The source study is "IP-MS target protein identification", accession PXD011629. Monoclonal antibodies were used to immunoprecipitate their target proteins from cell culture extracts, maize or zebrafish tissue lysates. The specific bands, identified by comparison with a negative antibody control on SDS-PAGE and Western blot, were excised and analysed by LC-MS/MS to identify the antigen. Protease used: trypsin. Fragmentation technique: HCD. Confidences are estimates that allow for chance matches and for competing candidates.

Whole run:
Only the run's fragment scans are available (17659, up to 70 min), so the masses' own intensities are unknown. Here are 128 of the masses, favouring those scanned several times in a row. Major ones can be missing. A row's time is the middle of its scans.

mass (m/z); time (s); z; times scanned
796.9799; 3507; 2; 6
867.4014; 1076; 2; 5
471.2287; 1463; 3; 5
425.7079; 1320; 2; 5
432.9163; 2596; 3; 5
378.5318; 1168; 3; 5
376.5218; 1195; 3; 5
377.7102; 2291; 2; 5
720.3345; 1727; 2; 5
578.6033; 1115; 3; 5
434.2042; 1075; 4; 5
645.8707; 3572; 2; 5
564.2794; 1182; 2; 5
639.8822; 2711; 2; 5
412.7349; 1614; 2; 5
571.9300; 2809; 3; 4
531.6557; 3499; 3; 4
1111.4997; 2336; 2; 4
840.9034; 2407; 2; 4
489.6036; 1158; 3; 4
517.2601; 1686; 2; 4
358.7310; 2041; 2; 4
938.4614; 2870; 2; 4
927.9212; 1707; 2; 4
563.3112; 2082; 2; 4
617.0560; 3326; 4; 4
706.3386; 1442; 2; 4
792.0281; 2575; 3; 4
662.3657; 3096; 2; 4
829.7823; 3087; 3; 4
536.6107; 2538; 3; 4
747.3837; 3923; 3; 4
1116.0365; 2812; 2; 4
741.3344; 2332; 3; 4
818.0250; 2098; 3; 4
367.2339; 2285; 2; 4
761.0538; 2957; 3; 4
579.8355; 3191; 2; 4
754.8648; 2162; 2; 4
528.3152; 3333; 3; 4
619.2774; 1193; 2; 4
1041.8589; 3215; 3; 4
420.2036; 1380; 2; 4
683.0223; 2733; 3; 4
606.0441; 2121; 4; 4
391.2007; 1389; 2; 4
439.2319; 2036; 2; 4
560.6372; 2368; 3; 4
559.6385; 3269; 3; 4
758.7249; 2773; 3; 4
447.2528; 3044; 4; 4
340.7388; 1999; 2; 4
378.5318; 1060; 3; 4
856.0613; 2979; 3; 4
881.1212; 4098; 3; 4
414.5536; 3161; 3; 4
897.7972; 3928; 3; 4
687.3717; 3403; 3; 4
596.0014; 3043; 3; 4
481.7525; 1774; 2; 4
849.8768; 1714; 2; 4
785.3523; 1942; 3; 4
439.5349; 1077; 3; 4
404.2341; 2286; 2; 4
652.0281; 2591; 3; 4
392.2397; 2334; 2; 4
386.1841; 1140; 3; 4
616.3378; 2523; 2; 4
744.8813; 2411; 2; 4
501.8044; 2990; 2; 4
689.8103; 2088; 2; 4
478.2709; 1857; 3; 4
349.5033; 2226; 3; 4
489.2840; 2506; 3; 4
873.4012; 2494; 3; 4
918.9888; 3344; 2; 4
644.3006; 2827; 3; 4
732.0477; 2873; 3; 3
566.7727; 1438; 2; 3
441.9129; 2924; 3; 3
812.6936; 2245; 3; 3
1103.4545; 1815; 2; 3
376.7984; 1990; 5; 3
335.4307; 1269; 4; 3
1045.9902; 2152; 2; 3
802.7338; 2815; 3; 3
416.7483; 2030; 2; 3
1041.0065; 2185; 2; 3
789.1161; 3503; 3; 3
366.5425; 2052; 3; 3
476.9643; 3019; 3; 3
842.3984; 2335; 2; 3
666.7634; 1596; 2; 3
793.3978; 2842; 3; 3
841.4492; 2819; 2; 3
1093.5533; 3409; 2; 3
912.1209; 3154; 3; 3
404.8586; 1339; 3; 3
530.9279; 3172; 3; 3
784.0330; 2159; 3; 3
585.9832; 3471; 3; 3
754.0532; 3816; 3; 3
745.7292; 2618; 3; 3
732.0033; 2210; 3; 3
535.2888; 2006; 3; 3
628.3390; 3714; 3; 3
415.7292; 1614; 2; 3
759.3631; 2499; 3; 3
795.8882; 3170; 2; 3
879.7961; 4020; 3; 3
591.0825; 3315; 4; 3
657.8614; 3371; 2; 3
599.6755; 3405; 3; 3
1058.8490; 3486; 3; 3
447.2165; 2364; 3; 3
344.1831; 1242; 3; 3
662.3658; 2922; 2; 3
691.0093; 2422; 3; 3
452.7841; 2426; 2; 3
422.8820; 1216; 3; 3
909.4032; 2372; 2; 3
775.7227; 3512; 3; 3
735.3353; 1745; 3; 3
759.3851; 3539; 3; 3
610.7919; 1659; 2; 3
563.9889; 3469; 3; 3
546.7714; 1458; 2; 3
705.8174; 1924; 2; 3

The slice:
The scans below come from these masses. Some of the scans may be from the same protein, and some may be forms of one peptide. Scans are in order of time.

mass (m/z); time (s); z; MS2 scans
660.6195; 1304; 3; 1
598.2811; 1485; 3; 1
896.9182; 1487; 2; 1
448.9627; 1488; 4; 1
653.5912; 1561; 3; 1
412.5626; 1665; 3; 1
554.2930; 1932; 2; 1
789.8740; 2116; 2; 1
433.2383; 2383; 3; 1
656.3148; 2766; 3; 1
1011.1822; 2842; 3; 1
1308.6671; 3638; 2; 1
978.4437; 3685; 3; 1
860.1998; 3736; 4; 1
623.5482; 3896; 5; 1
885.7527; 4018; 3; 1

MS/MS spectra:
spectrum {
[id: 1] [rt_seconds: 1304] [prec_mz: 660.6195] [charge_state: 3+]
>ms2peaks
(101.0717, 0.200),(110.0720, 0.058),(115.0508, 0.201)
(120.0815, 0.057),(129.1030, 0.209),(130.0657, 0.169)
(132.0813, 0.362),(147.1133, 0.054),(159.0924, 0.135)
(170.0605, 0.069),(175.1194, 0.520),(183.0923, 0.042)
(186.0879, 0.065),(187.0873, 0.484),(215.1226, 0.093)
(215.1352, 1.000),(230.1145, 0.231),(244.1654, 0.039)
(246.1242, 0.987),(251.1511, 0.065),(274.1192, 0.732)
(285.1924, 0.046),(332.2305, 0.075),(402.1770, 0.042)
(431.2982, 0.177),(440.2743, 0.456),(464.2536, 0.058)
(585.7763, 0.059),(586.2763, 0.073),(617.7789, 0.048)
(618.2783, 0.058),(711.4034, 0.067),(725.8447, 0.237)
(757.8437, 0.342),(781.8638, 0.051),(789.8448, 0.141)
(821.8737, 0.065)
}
Plausible peptides:
#1 SWQGTADGGM[Oxidation]M[Oxidation]DRDHKR (fairly confident)
From: Scaffold attachment factor B1 (SAFB, Q15424, Homo sapiens)
Annotation:
ion	m/z
y1	175.1194
y3	440.2743
y5	711.4034
y10^2	617.7789
y14^2	789.8448
b2	274.1192
b3	402.1770
y10-CH4SO^2	585.7763
y14-CH4SO^2	757.8437
a2	246.1242
internal GG	115.0508
internal QG	186.0879
internal GTA	230.1145
immonium Q	101.0717
immonium H	110.0720
immonium W	159.0924
y10-CH4SO^2 isotope	586.2763
y10^2 isotope	618.2783

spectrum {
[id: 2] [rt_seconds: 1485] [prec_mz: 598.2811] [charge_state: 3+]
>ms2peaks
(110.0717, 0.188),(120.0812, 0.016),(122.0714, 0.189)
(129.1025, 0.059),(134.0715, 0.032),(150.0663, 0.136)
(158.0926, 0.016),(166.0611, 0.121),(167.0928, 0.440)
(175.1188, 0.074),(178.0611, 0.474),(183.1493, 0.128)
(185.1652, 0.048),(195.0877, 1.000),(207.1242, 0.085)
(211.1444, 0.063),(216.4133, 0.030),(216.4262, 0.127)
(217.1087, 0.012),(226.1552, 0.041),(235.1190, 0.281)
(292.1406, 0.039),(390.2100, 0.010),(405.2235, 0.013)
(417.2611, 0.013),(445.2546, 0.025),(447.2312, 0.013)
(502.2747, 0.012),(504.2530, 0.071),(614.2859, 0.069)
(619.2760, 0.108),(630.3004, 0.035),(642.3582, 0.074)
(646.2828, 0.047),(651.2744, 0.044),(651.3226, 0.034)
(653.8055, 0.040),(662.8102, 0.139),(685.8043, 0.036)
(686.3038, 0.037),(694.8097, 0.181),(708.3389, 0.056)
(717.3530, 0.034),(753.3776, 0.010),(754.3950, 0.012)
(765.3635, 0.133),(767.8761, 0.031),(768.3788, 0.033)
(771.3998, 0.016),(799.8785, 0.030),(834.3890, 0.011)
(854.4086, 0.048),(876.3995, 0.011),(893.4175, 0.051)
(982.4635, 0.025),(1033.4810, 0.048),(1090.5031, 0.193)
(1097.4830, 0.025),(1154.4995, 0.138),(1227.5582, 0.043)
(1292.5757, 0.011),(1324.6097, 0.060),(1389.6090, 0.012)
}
Plausible peptides:
#1 GHPIPHGGM[Oxidation]QGGFGGQSR (confident)
From: Scaffold attachment factor B1 (SAFB, Q15424, Homo sapiens)
Annotation:
ion	m/z
y1	175.1188
y3	390.2100
y4	447.2312
y5	504.2530
y6	651.3226
y7	708.3389
y8	765.3635
y9	893.4175
y11	1097.4830
y12	1154.4995
y13^2	646.2828
y14^2	694.8097
y16^2	799.8785
b2	195.0877
b3	292.1406
b4	405.2235
b5	502.2747
b8	753.3776
y1-NH3	158.0926
y9-NH3	876.3995
y11-CH4SO	1033.4810
y12-CH4SO	1090.5031
y13-CH4SO	1227.5582
y13-CH4SO^2	614.2859
y14-CH4SO	1324.6097
y14-CH4SO^2	662.8102
y14-H2O^2	685.8043
y16-CH4SO^2	767.8761
a2	167.0928
internal PI-CO	183.1493
internal HP-CO	207.1242
internal PI	211.1444
internal HP	235.1190
internal HPIP	445.2546
immonium H	110.0717
immonium F	120.0812
y14-H2O^2 isotope	686.3038
y16-CH4SO^2 isotope	768.3788

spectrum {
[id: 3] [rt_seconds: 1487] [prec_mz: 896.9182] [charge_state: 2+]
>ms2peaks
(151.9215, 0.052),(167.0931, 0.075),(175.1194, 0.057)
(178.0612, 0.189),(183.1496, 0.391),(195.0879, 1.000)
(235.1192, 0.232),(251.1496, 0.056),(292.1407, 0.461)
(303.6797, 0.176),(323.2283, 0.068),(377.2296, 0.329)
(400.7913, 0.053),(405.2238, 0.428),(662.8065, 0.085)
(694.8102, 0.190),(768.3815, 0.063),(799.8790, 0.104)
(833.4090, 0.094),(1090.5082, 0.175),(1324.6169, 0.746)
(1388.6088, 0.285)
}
Same neutral mass as scan 2, in a different charge state and at about the same time. Shared peaks include scan 2's b2, b3, b4, y1, y14^2 and y16^2.
Plausible peptides:
#1 GHPIPHGGM[Oxidation]QGGFGGQSR (tentative)
From: Scaffold attachment factor B1 (SAFB, Q15424, Homo sapiens), if the peptide is right
Annotation:
ion	m/z
y1	175.1194
y14	1388.6088
y14^2	694.8102
y16^2	799.8790
b2	195.0879
b3	292.1407
b4	405.2238
y12-CH4SO	1090.5082
y14-CH4SO	1324.6169
y14-CH4SO^2	662.8065
a2	167.0931
a4	377.2296
internal HP	235.1192

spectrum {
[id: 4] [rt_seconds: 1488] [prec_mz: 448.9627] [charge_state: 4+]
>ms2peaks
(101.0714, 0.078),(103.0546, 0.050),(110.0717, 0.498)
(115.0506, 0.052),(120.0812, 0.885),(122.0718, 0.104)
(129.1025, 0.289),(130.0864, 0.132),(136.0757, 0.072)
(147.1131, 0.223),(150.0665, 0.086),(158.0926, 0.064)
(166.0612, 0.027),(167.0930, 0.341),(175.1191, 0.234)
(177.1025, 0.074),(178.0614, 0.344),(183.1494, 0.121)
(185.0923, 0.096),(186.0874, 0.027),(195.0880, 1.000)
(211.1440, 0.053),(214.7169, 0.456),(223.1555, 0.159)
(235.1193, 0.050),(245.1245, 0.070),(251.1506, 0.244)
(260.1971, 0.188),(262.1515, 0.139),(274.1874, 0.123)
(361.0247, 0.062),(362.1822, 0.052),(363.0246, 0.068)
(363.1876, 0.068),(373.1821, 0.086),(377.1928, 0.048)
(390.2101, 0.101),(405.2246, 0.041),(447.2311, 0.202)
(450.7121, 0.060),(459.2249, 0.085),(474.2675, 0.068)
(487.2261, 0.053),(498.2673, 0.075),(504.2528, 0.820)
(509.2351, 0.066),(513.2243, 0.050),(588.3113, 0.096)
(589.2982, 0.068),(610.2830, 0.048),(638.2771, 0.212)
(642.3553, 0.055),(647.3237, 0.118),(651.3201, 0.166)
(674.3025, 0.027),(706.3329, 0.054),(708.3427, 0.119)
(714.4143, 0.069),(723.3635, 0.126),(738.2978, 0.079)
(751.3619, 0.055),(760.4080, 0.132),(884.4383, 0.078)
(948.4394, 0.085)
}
Same neutral mass as scan 2, in a different charge state and at about the same time. The peaks in common include scan 2's b2, b4, y1, y3, y4, y5, y6 and y7.
Plausible peptides:
#1 GHPIPHGGM[Oxidation]QGGFGGQSR (confident)
From: Scaffold attachment factor B1 (SAFB, Q15424, Homo sapiens)
Annotation:
ion	m/z
y1	175.1191
y2	262.1515
y3	390.2101
y4	447.2311
y5	504.2528
y6	651.3201
y7	708.3427
b2	195.0880
b4	405.2246
b8^2	377.1928
b9^2	450.7121
y1-NH3	158.0926
y2-NH3	245.1245
y3-NH3	373.1821
y5-NH3	487.2261
a2	167.0930
internal GG	115.0506
internal PI-CO	183.1494
internal QG	186.0874
internal PI	211.1440
internal HP	235.1193
immonium Q	101.0714
immonium H	110.0717
immonium F	120.0812

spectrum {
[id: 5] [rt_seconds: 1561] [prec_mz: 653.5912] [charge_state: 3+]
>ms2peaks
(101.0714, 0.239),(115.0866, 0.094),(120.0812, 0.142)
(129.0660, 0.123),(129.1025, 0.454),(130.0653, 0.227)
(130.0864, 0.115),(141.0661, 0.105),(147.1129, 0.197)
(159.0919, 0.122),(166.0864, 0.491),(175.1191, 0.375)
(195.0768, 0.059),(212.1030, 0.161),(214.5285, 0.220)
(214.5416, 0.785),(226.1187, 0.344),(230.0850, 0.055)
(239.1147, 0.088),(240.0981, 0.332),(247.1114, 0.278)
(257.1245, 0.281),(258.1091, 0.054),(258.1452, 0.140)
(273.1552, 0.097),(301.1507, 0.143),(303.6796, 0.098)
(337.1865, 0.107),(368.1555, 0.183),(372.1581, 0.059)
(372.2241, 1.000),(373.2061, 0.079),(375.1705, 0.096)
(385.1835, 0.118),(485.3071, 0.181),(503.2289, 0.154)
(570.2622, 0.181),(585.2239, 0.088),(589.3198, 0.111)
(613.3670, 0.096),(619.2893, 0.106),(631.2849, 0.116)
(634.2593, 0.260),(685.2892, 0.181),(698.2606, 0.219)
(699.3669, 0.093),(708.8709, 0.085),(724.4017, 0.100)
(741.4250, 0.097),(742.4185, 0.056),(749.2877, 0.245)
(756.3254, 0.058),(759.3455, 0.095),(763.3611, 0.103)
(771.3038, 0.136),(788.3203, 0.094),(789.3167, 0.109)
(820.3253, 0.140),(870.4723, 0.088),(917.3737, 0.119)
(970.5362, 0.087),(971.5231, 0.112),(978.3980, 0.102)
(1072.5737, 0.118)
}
Plausible peptides:
#1 EDDRSWQGTADGGM[Oxidation]M[Oxidation]DR (fairly confident)
From: Scaffold attachment factor B1 (SAFB, Q15424, Homo sapiens)
Annotation:
ion	m/z
y1	175.1191
y6	698.2606
b6	789.3167
b7	917.3737
y6-CH4SO	634.2593
y7-CH4SO	749.2877
y8-CH4SO	820.3253
y10-CH4SO	978.3980
b5-H2O	585.2239
b6-H2O	771.3038
immonium Q	101.0714
immonium W	159.0919

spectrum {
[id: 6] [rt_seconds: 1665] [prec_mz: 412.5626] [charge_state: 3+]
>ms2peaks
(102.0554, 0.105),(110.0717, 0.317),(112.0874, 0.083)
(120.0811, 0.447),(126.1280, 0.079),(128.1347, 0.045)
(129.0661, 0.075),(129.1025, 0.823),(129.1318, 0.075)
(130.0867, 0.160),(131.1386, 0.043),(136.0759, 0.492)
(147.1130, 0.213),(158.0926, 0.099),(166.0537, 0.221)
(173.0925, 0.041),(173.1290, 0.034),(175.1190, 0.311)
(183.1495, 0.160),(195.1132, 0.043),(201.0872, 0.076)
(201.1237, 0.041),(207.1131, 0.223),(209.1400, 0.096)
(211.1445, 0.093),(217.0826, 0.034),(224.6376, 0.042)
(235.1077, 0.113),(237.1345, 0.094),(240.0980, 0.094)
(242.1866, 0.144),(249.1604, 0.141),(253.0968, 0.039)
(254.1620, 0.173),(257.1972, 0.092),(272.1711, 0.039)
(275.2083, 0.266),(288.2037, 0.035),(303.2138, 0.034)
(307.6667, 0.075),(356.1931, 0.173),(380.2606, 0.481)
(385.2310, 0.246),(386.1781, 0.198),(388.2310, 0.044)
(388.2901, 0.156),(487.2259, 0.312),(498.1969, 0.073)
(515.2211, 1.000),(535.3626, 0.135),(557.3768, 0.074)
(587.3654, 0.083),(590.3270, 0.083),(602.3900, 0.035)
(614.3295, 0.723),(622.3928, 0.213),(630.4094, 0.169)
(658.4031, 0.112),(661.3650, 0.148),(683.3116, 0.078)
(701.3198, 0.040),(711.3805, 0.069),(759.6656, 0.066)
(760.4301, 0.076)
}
Plausible peptides:
#1 NRDEVSFIKK (confident)
From: U11/U12 small nuclear ribonucleoprotein 25 kDa protein (SNRNP25, Q9BV90, Homo sapiens)
Annotation:
ion	m/z
y1	147.1130
y2	275.2083
y3	388.2901
y4	535.3626
y5	622.3928
b3	386.1781
b4	515.2211
b6	701.3198
y1-H2O	129.1025
y1-NH3	130.0867
y2-H2O	257.1972
b4-NH3	498.1969
b6-H2O	683.3116
a4	487.2259
immonium E	102.0554
immonium R-NH3	112.0874
immonium F	120.0811

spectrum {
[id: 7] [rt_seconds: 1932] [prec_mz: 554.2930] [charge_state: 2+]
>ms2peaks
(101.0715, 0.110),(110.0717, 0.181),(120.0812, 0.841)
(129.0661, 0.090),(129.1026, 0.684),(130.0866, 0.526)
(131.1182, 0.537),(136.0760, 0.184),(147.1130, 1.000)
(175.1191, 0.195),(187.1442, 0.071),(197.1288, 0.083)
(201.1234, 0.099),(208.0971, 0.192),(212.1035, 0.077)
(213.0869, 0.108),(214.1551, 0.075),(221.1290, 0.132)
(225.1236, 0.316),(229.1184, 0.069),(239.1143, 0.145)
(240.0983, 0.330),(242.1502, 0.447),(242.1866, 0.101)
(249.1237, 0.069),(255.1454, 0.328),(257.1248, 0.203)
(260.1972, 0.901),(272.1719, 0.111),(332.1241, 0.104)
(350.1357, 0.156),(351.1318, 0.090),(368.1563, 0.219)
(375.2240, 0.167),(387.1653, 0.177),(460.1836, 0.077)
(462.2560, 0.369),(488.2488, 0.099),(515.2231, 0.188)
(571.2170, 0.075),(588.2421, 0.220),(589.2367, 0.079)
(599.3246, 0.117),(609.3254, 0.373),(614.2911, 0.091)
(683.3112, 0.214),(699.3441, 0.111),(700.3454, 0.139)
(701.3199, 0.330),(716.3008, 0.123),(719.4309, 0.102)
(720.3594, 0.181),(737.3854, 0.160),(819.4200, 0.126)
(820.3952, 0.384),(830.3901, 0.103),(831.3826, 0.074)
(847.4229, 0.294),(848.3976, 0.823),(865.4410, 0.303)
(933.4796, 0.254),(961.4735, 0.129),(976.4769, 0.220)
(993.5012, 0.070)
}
Relative to scan 6, this peptide measures about 128.09 Da lighter. Shared peaks include that scan's b4, b6 and y1. Moved by the same mass: that scan's y3 to 260.1972 (y2 here).
Plausible peptides:
#1 NRDEVSFIK (fairly confident)
From: U11/U12 small nuclear ribonucleoprotein 25 kDa protein (SNRNP25, Q9BV90, Homo sapiens)
Annotation:
ion	m/z
y1	147.1130
y2	260.1972
b4	515.2231
b5	614.2911
b6	701.3199
b7	848.3976
b8	961.4735
y1-H2O	129.1026
y1-NH3	130.0866
y2-H2O	242.1866
y7-H2O	819.4200
b6-H2O	683.3112
b7-H2O	830.3901
a7	820.3952
a8	933.4796
immonium F	120.0812
Another precursor seems to contribute: IQQQFSDLK (2+, m/z 553.80): b2 242.1502, y3 375.2240, y4 462.2560, y5 609.3254, y6 737.3854, y7 865.4410, y8 993.5012

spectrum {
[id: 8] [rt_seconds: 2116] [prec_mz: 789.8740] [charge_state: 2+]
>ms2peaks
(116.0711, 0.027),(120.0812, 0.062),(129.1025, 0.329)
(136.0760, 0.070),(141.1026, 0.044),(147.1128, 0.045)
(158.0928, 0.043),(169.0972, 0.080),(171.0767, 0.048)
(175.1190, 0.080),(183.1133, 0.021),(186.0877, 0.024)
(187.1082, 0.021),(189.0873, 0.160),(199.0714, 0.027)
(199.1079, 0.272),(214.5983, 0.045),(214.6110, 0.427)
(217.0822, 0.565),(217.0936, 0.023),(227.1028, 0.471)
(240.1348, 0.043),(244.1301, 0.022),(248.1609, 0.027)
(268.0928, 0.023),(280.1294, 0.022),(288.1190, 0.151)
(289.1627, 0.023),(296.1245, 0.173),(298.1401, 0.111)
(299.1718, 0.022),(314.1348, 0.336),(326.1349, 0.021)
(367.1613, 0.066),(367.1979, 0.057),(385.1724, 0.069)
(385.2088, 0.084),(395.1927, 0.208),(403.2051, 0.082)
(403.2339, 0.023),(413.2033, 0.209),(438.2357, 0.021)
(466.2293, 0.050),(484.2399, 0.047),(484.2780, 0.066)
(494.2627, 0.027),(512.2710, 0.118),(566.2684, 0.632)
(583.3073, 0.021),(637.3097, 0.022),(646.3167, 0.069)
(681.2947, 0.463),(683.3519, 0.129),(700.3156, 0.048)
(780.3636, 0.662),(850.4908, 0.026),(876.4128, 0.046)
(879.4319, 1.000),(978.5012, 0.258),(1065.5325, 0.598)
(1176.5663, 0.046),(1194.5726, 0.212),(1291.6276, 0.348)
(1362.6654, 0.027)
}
Plausible peptides:
#1 SEAPESVVVDYNNR (confident)
From: Zinc finger and BTB domain-containing protein 10 (ZBTB10, Q96DT7, Homo sapiens)
Annotation:
ion	m/z
y1	175.1190
y2	289.1627
y3	403.2051
y4	566.2684
y5	681.2947
y6	780.3636
y7	879.4319
y8	978.5012
y9	1065.5325
y10	1194.5726
y11	1291.6276
y11^2	646.3167
y12	1362.6654
b2	217.0822
b3	288.1190
b4	385.1724
b7	700.3156
y1-NH3	158.0928
y10-H2O	1176.5663
y11-H2O^2	637.3097
b2-H2O	199.0714
b4-H2O	367.1613
a2	189.0873
internal AP-CO	141.1026
internal AP	169.0972
internal SV	187.1082
internal PE-CO	199.1079
internal PE	227.1028
internal EAP-H2O	280.1294
internal PES-H2O	296.1245
internal EAP	298.1401
internal PES	314.1348
internal PESV	413.2033
internal PESVV	512.2710
immonium Y	136.0760

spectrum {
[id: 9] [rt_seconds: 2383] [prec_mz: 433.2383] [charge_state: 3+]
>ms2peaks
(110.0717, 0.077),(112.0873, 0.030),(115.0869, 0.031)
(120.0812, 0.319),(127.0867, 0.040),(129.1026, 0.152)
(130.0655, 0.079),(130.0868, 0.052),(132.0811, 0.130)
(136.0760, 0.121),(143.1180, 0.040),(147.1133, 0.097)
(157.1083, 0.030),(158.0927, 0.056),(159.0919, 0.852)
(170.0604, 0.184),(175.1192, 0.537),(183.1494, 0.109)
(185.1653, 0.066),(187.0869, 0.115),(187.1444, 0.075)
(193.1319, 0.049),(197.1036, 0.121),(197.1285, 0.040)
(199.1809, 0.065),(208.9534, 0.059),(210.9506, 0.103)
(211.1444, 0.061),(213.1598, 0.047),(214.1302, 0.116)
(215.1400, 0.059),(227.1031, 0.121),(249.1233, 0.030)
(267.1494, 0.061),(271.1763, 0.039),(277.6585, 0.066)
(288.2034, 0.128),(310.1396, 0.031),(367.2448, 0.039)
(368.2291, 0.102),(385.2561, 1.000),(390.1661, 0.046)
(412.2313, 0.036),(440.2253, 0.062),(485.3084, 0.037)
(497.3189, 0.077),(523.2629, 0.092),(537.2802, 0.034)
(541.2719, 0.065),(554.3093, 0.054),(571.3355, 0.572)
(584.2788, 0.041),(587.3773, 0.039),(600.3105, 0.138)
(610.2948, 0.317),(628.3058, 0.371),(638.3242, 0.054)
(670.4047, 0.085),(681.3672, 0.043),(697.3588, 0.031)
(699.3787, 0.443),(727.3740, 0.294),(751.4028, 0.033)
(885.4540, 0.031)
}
Plausible peptides:
#1 GRPETSVWPLR (confident)
From: Zinc finger and BTB domain-containing protein 10 (ZBTB10, Q96DT7, Homo sapiens)
Annotation:
ion	m/z
y1	175.1192
y2	288.2034
y3	385.2561
y3^2	193.1319
y4	571.3355
y5	670.4047
b2	214.1302
b4	440.2253
b5	541.2719
b6	628.3058
b7	727.3740
y1-H2O	157.1083
y1-NH3	158.0927
y2-NH3	271.1763
y3-H2O	367.2448
y3-NH3	368.2291
y4-NH3	554.3093
y4-NH3^2	277.6585
b2-NH3	197.1036
b5-H2O	523.2629
b6-H2O	610.2948
a4	412.2313
a6	600.3105
a7	699.3787
internal PL-CO	183.1494
internal PL	211.1444
internal PE	227.1031
immonium R-NH3	112.0873
immonium W	159.0919

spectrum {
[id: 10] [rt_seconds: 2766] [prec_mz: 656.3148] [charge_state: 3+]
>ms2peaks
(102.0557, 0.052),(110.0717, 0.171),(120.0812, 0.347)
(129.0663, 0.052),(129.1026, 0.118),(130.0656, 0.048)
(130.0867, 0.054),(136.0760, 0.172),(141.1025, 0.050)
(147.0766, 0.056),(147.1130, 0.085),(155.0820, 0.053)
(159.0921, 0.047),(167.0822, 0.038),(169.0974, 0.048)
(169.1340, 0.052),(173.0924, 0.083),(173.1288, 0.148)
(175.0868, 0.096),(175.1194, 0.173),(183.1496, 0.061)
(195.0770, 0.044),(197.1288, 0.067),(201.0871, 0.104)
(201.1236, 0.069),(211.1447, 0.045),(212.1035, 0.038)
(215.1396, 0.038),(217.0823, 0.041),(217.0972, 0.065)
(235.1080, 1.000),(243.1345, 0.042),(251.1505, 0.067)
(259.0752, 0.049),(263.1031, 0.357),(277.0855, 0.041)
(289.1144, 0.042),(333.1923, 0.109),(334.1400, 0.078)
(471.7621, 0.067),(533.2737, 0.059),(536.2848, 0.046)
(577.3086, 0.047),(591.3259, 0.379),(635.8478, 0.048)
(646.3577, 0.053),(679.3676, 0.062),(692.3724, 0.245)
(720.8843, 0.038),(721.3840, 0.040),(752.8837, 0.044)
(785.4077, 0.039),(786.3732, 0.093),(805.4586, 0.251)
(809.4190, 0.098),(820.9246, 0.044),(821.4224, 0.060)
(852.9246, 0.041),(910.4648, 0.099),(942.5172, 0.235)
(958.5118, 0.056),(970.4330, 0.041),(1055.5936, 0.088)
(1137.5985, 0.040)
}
Plausible peptides:
#1 DFAEM[Oxidation]SSQLHLTPFTAR (confident)
From: Apoptosis regulator Bcl-2 (BCL2, P10415, Homo sapiens)
Annotation:
ion	m/z
y1	175.1194
y5	591.3259
y6	692.3724
y7	805.4586
y8	942.5172
y8^2	471.7621
y9	1055.5936
y11^2	635.8478
y12^2	679.3676
y13^2	752.8837
y15^2	852.9246
b2	263.1031
b3	334.1400
y13-CH4SO^2	720.8843
y15-CH4SO^2	820.9246
a2	235.1080
internal TA-H2O	155.0820
internal TA	173.0924
internal LT-H2O	197.1288
internal AE	201.0871
internal LT	215.1396
internal LH	251.1505
internal EM[Oxidation]-H2O	259.0752
internal EM[Oxidation]	277.0855
immonium E	102.0557
immonium H	110.0717
immonium F	120.0812
y13-CH4SO^2 isotope	721.3840
y15-CH4SO^2 isotope	821.4224

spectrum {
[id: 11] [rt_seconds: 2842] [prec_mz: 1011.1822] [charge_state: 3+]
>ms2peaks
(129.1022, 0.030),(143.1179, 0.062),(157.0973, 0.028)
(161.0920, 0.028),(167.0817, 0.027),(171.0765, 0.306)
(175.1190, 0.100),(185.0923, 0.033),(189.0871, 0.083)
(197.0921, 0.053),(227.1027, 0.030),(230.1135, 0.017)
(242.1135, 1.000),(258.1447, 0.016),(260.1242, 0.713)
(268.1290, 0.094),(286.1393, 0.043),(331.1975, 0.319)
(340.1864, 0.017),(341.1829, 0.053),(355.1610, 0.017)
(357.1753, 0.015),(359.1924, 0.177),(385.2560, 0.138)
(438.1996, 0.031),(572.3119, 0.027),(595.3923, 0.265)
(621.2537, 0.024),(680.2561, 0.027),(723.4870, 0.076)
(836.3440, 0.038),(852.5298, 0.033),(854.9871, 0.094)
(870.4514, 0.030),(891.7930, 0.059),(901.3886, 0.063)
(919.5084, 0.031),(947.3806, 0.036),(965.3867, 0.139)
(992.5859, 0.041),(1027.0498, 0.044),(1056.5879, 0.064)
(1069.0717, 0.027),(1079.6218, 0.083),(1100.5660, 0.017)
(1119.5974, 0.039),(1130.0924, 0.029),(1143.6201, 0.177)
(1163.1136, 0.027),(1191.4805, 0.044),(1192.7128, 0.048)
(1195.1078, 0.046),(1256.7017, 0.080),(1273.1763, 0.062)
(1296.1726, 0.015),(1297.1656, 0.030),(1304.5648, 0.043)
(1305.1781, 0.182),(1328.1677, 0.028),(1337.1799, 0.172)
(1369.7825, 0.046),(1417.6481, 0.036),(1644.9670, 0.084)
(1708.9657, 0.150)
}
Plausible peptides:
#1 TSAVPSTSTM[Oxidation]SQEPELLISGM[Oxidation]EKPLPLR (confident)
From: Stimulator of interferon genes protein (STING1, Q86WV6, Homo sapiens)
Annotation:
ion	m/z
y1	175.1190
y3	385.2560
y5	595.3923
y6	723.4870
y7	852.5298
y9	1056.5879
y10	1143.6201
y10^2	572.3119
y11	1256.7017
y12	1369.7825
y15	1708.9657
y15^2	854.9871
y16^2	919.5084
y18^2	1027.0498
y19^2	1100.5660
y24^2	1337.1799
b2	189.0871
b3	260.1242
b4	359.1924
y9-CH4SO	992.5859
y10-CH4SO	1079.6218
y15-CH4SO	1644.9670
y24-CH4SO^2	1305.1781
y24-H2O^2	1328.1677
b2-H2O	171.0765
b3-H2O	242.1135
b4-H2O	341.1829
a2	161.0920
a4	331.1975
internal PS-CO	157.0973
internal PS-H2O	167.0817
internal PS	185.0923
internal EP	227.1027
internal EK	258.1447
internal PST-H2O	268.1290
internal PST	286.1393
internal PEL	340.1864
internal QEP	355.1610
internal PSTSTM[Oxidation]	621.2537

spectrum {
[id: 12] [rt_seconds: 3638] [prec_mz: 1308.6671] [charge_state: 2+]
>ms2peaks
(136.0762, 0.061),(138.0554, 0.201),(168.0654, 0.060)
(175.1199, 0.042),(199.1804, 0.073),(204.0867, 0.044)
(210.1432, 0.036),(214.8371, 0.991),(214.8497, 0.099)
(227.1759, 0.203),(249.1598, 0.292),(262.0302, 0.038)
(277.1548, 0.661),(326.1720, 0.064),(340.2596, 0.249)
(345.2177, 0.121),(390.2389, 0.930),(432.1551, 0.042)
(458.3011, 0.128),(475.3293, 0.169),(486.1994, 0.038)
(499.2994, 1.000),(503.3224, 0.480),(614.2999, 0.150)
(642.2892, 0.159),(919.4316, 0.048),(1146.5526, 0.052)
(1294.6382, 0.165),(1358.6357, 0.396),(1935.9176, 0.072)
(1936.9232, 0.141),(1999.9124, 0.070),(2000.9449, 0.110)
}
Plausible peptides:
#1 LYILLPLDC[Carbamidomethyl]GVPDNLSM[Oxidation]ADPNIR with an M+1 precursor (fairly confident)
From: Stimulator of interferon genes protein (STING1, Q86WV6, Homo sapiens)
Annotation:
ion	m/z
y1	175.1199
y4	499.2994
y8	919.4316
y10	1146.5526
y12	1358.6357
y18	1999.9124
b2	277.1548
b3	390.2389
b4	503.3224
y12-CH4SO	1294.6382
y18-CH4SO	1935.9176
a2	249.1598
a4	475.3293
internal IL-CO	199.1804
internal IL	227.1759
internal PLD	326.1720
internal ILL	340.2596
internal DC[Carbamidomethyl]GV	432.1551
internal PLDC[Carbamidomethyl]	486.1994
internal PLDC[Carbamidomethyl]GV	642.2892
immonium Y	136.0762
y18-CH4SO isotope	1936.9232

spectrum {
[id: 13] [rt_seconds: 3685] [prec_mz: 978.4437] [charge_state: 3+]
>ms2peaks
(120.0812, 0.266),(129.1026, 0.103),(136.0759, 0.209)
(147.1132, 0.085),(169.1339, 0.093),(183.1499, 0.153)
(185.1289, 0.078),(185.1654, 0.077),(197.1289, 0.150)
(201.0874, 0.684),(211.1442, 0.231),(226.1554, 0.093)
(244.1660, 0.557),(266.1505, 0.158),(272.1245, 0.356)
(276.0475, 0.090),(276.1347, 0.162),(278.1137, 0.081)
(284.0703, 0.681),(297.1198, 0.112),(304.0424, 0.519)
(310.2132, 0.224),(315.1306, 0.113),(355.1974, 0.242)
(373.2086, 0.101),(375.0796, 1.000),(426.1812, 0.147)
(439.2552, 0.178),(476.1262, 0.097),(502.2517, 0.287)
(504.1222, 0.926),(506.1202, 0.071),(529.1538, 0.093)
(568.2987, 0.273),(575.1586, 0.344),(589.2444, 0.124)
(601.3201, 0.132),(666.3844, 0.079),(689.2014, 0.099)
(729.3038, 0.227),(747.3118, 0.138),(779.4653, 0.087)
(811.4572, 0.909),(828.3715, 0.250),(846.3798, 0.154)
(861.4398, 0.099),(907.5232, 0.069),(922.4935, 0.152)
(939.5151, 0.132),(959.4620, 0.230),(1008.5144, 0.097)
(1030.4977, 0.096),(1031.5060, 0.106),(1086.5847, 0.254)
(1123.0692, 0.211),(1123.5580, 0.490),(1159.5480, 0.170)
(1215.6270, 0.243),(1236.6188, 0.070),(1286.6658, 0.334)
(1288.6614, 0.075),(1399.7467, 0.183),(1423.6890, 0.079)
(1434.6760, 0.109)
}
Plausible peptides: no confident match
Seems to contain ions of: IPVIENLGATLDQFDAIDFSDNEIRK (3+, m/z 978.50): y1 147.1132, b2 211.1442, b3 310.2132, b6 666.3844, b7 779.4653, y7 861.4398, b9 907.5232, y8 1008.5144, y10 1236.6188

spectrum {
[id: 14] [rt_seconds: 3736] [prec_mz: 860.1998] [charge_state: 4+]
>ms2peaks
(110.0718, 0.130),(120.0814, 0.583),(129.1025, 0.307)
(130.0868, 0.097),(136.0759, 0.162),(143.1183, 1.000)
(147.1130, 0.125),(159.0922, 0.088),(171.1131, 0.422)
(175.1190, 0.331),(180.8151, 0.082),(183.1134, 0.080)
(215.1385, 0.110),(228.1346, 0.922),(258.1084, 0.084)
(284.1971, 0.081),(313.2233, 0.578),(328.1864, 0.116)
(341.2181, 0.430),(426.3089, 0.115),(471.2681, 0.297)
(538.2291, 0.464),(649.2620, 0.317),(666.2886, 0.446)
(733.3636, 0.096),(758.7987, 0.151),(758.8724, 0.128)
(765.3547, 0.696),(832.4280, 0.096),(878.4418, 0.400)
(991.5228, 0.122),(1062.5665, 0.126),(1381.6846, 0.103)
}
Plausible peptides:
#1 GLGILTTM[Oxidation]TVLLHEVPHEVGDFAILVQSGC[Carbamidomethyl]SK (fairly confident)
From: Zinc transporter SLC39A7 (SLC39A7, Q92504, Homo sapiens)
Annotation:
ion	m/z
y1	147.1130
y5	538.2291
y6	666.2886
y7	765.3547
y8	878.4418
y9	991.5228
y10	1062.5665
y13	1381.6846
b2	171.1131
b3	228.1346
b4	341.2181
y1-H2O	129.1025
y1-NH3	130.0868
y6-NH3	649.2620
a2	143.1183
a4	313.2233
internal LT	215.1385
internal LGI	284.1971
immonium H	110.0718
immonium F	120.0814

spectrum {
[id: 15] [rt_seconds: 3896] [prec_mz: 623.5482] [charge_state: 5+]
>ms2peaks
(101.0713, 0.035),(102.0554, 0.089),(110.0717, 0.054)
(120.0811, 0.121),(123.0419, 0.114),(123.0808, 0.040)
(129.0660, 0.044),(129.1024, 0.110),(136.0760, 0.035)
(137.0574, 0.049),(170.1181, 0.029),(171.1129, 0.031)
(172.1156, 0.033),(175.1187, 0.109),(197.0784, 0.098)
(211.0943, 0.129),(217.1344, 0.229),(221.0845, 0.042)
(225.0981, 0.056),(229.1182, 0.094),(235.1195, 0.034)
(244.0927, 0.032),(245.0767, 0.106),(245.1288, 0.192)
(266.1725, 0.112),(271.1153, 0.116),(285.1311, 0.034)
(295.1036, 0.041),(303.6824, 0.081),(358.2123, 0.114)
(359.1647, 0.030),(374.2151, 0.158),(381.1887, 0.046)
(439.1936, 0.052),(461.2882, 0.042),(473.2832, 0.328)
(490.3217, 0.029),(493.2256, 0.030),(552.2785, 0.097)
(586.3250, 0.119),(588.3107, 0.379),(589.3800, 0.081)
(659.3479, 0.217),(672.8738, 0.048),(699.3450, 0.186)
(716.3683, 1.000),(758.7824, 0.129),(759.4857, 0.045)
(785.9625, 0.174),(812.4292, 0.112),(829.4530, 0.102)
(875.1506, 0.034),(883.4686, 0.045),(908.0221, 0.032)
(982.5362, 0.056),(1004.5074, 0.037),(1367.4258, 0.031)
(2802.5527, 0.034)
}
Plausible peptides:
#1 HSDVLFLAVKPHIIPFILDEIGADVQAR (confident)
From: Pyrroline-5-carboxylate reductase 2 (PYCR2, Q96C36, Homo sapiens)
Annotation:
ion	m/z
y1	175.1187
y3	374.2151
y4	473.2832
y5	588.3107
y6	659.3479
y7	716.3683
y8	829.4530
b2	225.0981
b4	439.1936
b5	552.2785
b6	699.3450
b7	812.4292
b8	883.4686
b9	982.5362
b12^2	672.8738
b14^2	785.9625
b16^2	908.0221
b4-H2O^2	211.0943
internal GA	129.0660
internal AV	171.1129
internal PF-CO	217.1344
internal LD	229.1182
internal PH	235.1195
internal GAD	244.0927
internal DE	245.0767
internal PF	245.1288
internal IPF	358.2123
internal PHII	461.2882
internal PFILD	586.3250
immonium Q	101.0713
immonium E	102.0554
immonium H	110.0717
immonium F	120.0811

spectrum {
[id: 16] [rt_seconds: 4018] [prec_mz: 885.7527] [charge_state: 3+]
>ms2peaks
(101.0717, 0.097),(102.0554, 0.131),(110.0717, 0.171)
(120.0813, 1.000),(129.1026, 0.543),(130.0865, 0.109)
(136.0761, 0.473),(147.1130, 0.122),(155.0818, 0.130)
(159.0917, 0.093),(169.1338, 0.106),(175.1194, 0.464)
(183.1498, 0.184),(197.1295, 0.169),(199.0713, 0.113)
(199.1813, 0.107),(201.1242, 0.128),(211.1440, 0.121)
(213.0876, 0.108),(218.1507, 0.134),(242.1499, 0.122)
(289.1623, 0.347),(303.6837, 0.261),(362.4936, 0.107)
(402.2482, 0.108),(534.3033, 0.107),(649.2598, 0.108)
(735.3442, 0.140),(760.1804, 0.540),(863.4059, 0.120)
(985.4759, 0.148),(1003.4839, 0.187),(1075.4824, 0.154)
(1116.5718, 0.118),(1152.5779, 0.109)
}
Plausible peptides:
#1 ELHDIFTFLATEVEM[Oxidation]QGEM[Oxidation]INR (fairly confident)
From: Syntaxin-4 (STX4, Q12846, Homo sapiens)
Annotation:
ion	m/z
y1	175.1194
y2	289.1623
y3	402.2482
y6	735.3442
y7	863.4059
b8	1003.4839
b9	1116.5718
y9-CH4SO	1075.4824
b8-H2O	985.4759
a1	102.0554
immonium Q	101.0717
immonium H	110.0717
immonium F	120.0813

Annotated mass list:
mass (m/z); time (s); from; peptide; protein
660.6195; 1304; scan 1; SWQGTADGGM[Oxidation]M[Oxidation]DRDHKR; SAFB
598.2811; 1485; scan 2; GHPIPHGGM[Oxidation]QGGFGGQSR; SAFB
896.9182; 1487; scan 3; GHPIPHGGM[Oxidation]QGGFGGQSR (uncertain); SAFB, if the peptide is right
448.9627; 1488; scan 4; GHPIPHGGM[Oxidation]QGGFGGQSR; SAFB
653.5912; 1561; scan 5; EDDRSWQGTADGGM[Oxidation]M[Oxidation]DR; SAFB
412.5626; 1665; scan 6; NRDEVSFIKK; SNRNP25
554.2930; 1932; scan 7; NRDEVSFIK; SNRNP25
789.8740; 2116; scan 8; SEAPESVVVDYNNR; ZBTB10
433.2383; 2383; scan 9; GRPETSVWPLR; ZBTB10
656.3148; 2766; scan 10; DFAEM[Oxidation]SSQLHLTPFTAR; BCL2
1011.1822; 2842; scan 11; TSAVPSTSTM[Oxidation]SQEPELLISGM[Oxidation]EKPLPLR; STING1
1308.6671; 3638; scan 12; LYILLPLDC[Carbamidomethyl]GVPDNLSM[Oxidation]ADPNIR with an M+1 precursor; STING1
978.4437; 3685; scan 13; unknown; -
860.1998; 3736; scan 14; GLGILTTM[Oxidation]TVLLHEVPHEVGDFAILVQSGC[Carbamidomethyl]SK; SLC39A7
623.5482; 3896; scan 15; HSDVLFLAVKPHIIPFILDEIGADVQAR; PYCR2
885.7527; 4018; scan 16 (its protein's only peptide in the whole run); ELHDIFTFLATEVEM[Oxidation]QGEM[Oxidation]INR; STX4 (rests on one peptide)

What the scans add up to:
- Scans 1, 2, 4 and 5: 3 peptides of Scaffold attachment factor B1 (SAFB, Q15424, Homo sapiens). These scans cover residues 828-848 and 885-902 of its 915 residues. Scan 3 may belong here too.
- Scans 6 and 7: 2 peptides of U11/U12 small nuclear ribonucleoprotein 25 kDa protein (SNRNP25, Q9BV90, Homo sapiens). These scans cover residues 119-128 of its 132 residues.
- Scans 8 and 9: 2 peptides of Zinc finger and BTB domain-containing protein 10 (ZBTB10, Q96DT7, Homo sapiens). These scans cover residues 141-151 and 469-482 of its 871 residues.
- Scans 11 and 12: 2 peptides of Stimulator of interferon genes protein (STING1, Q86WV6, Homo sapiens). These scans cover residues 198-220 and 348-375 of its 379 residues.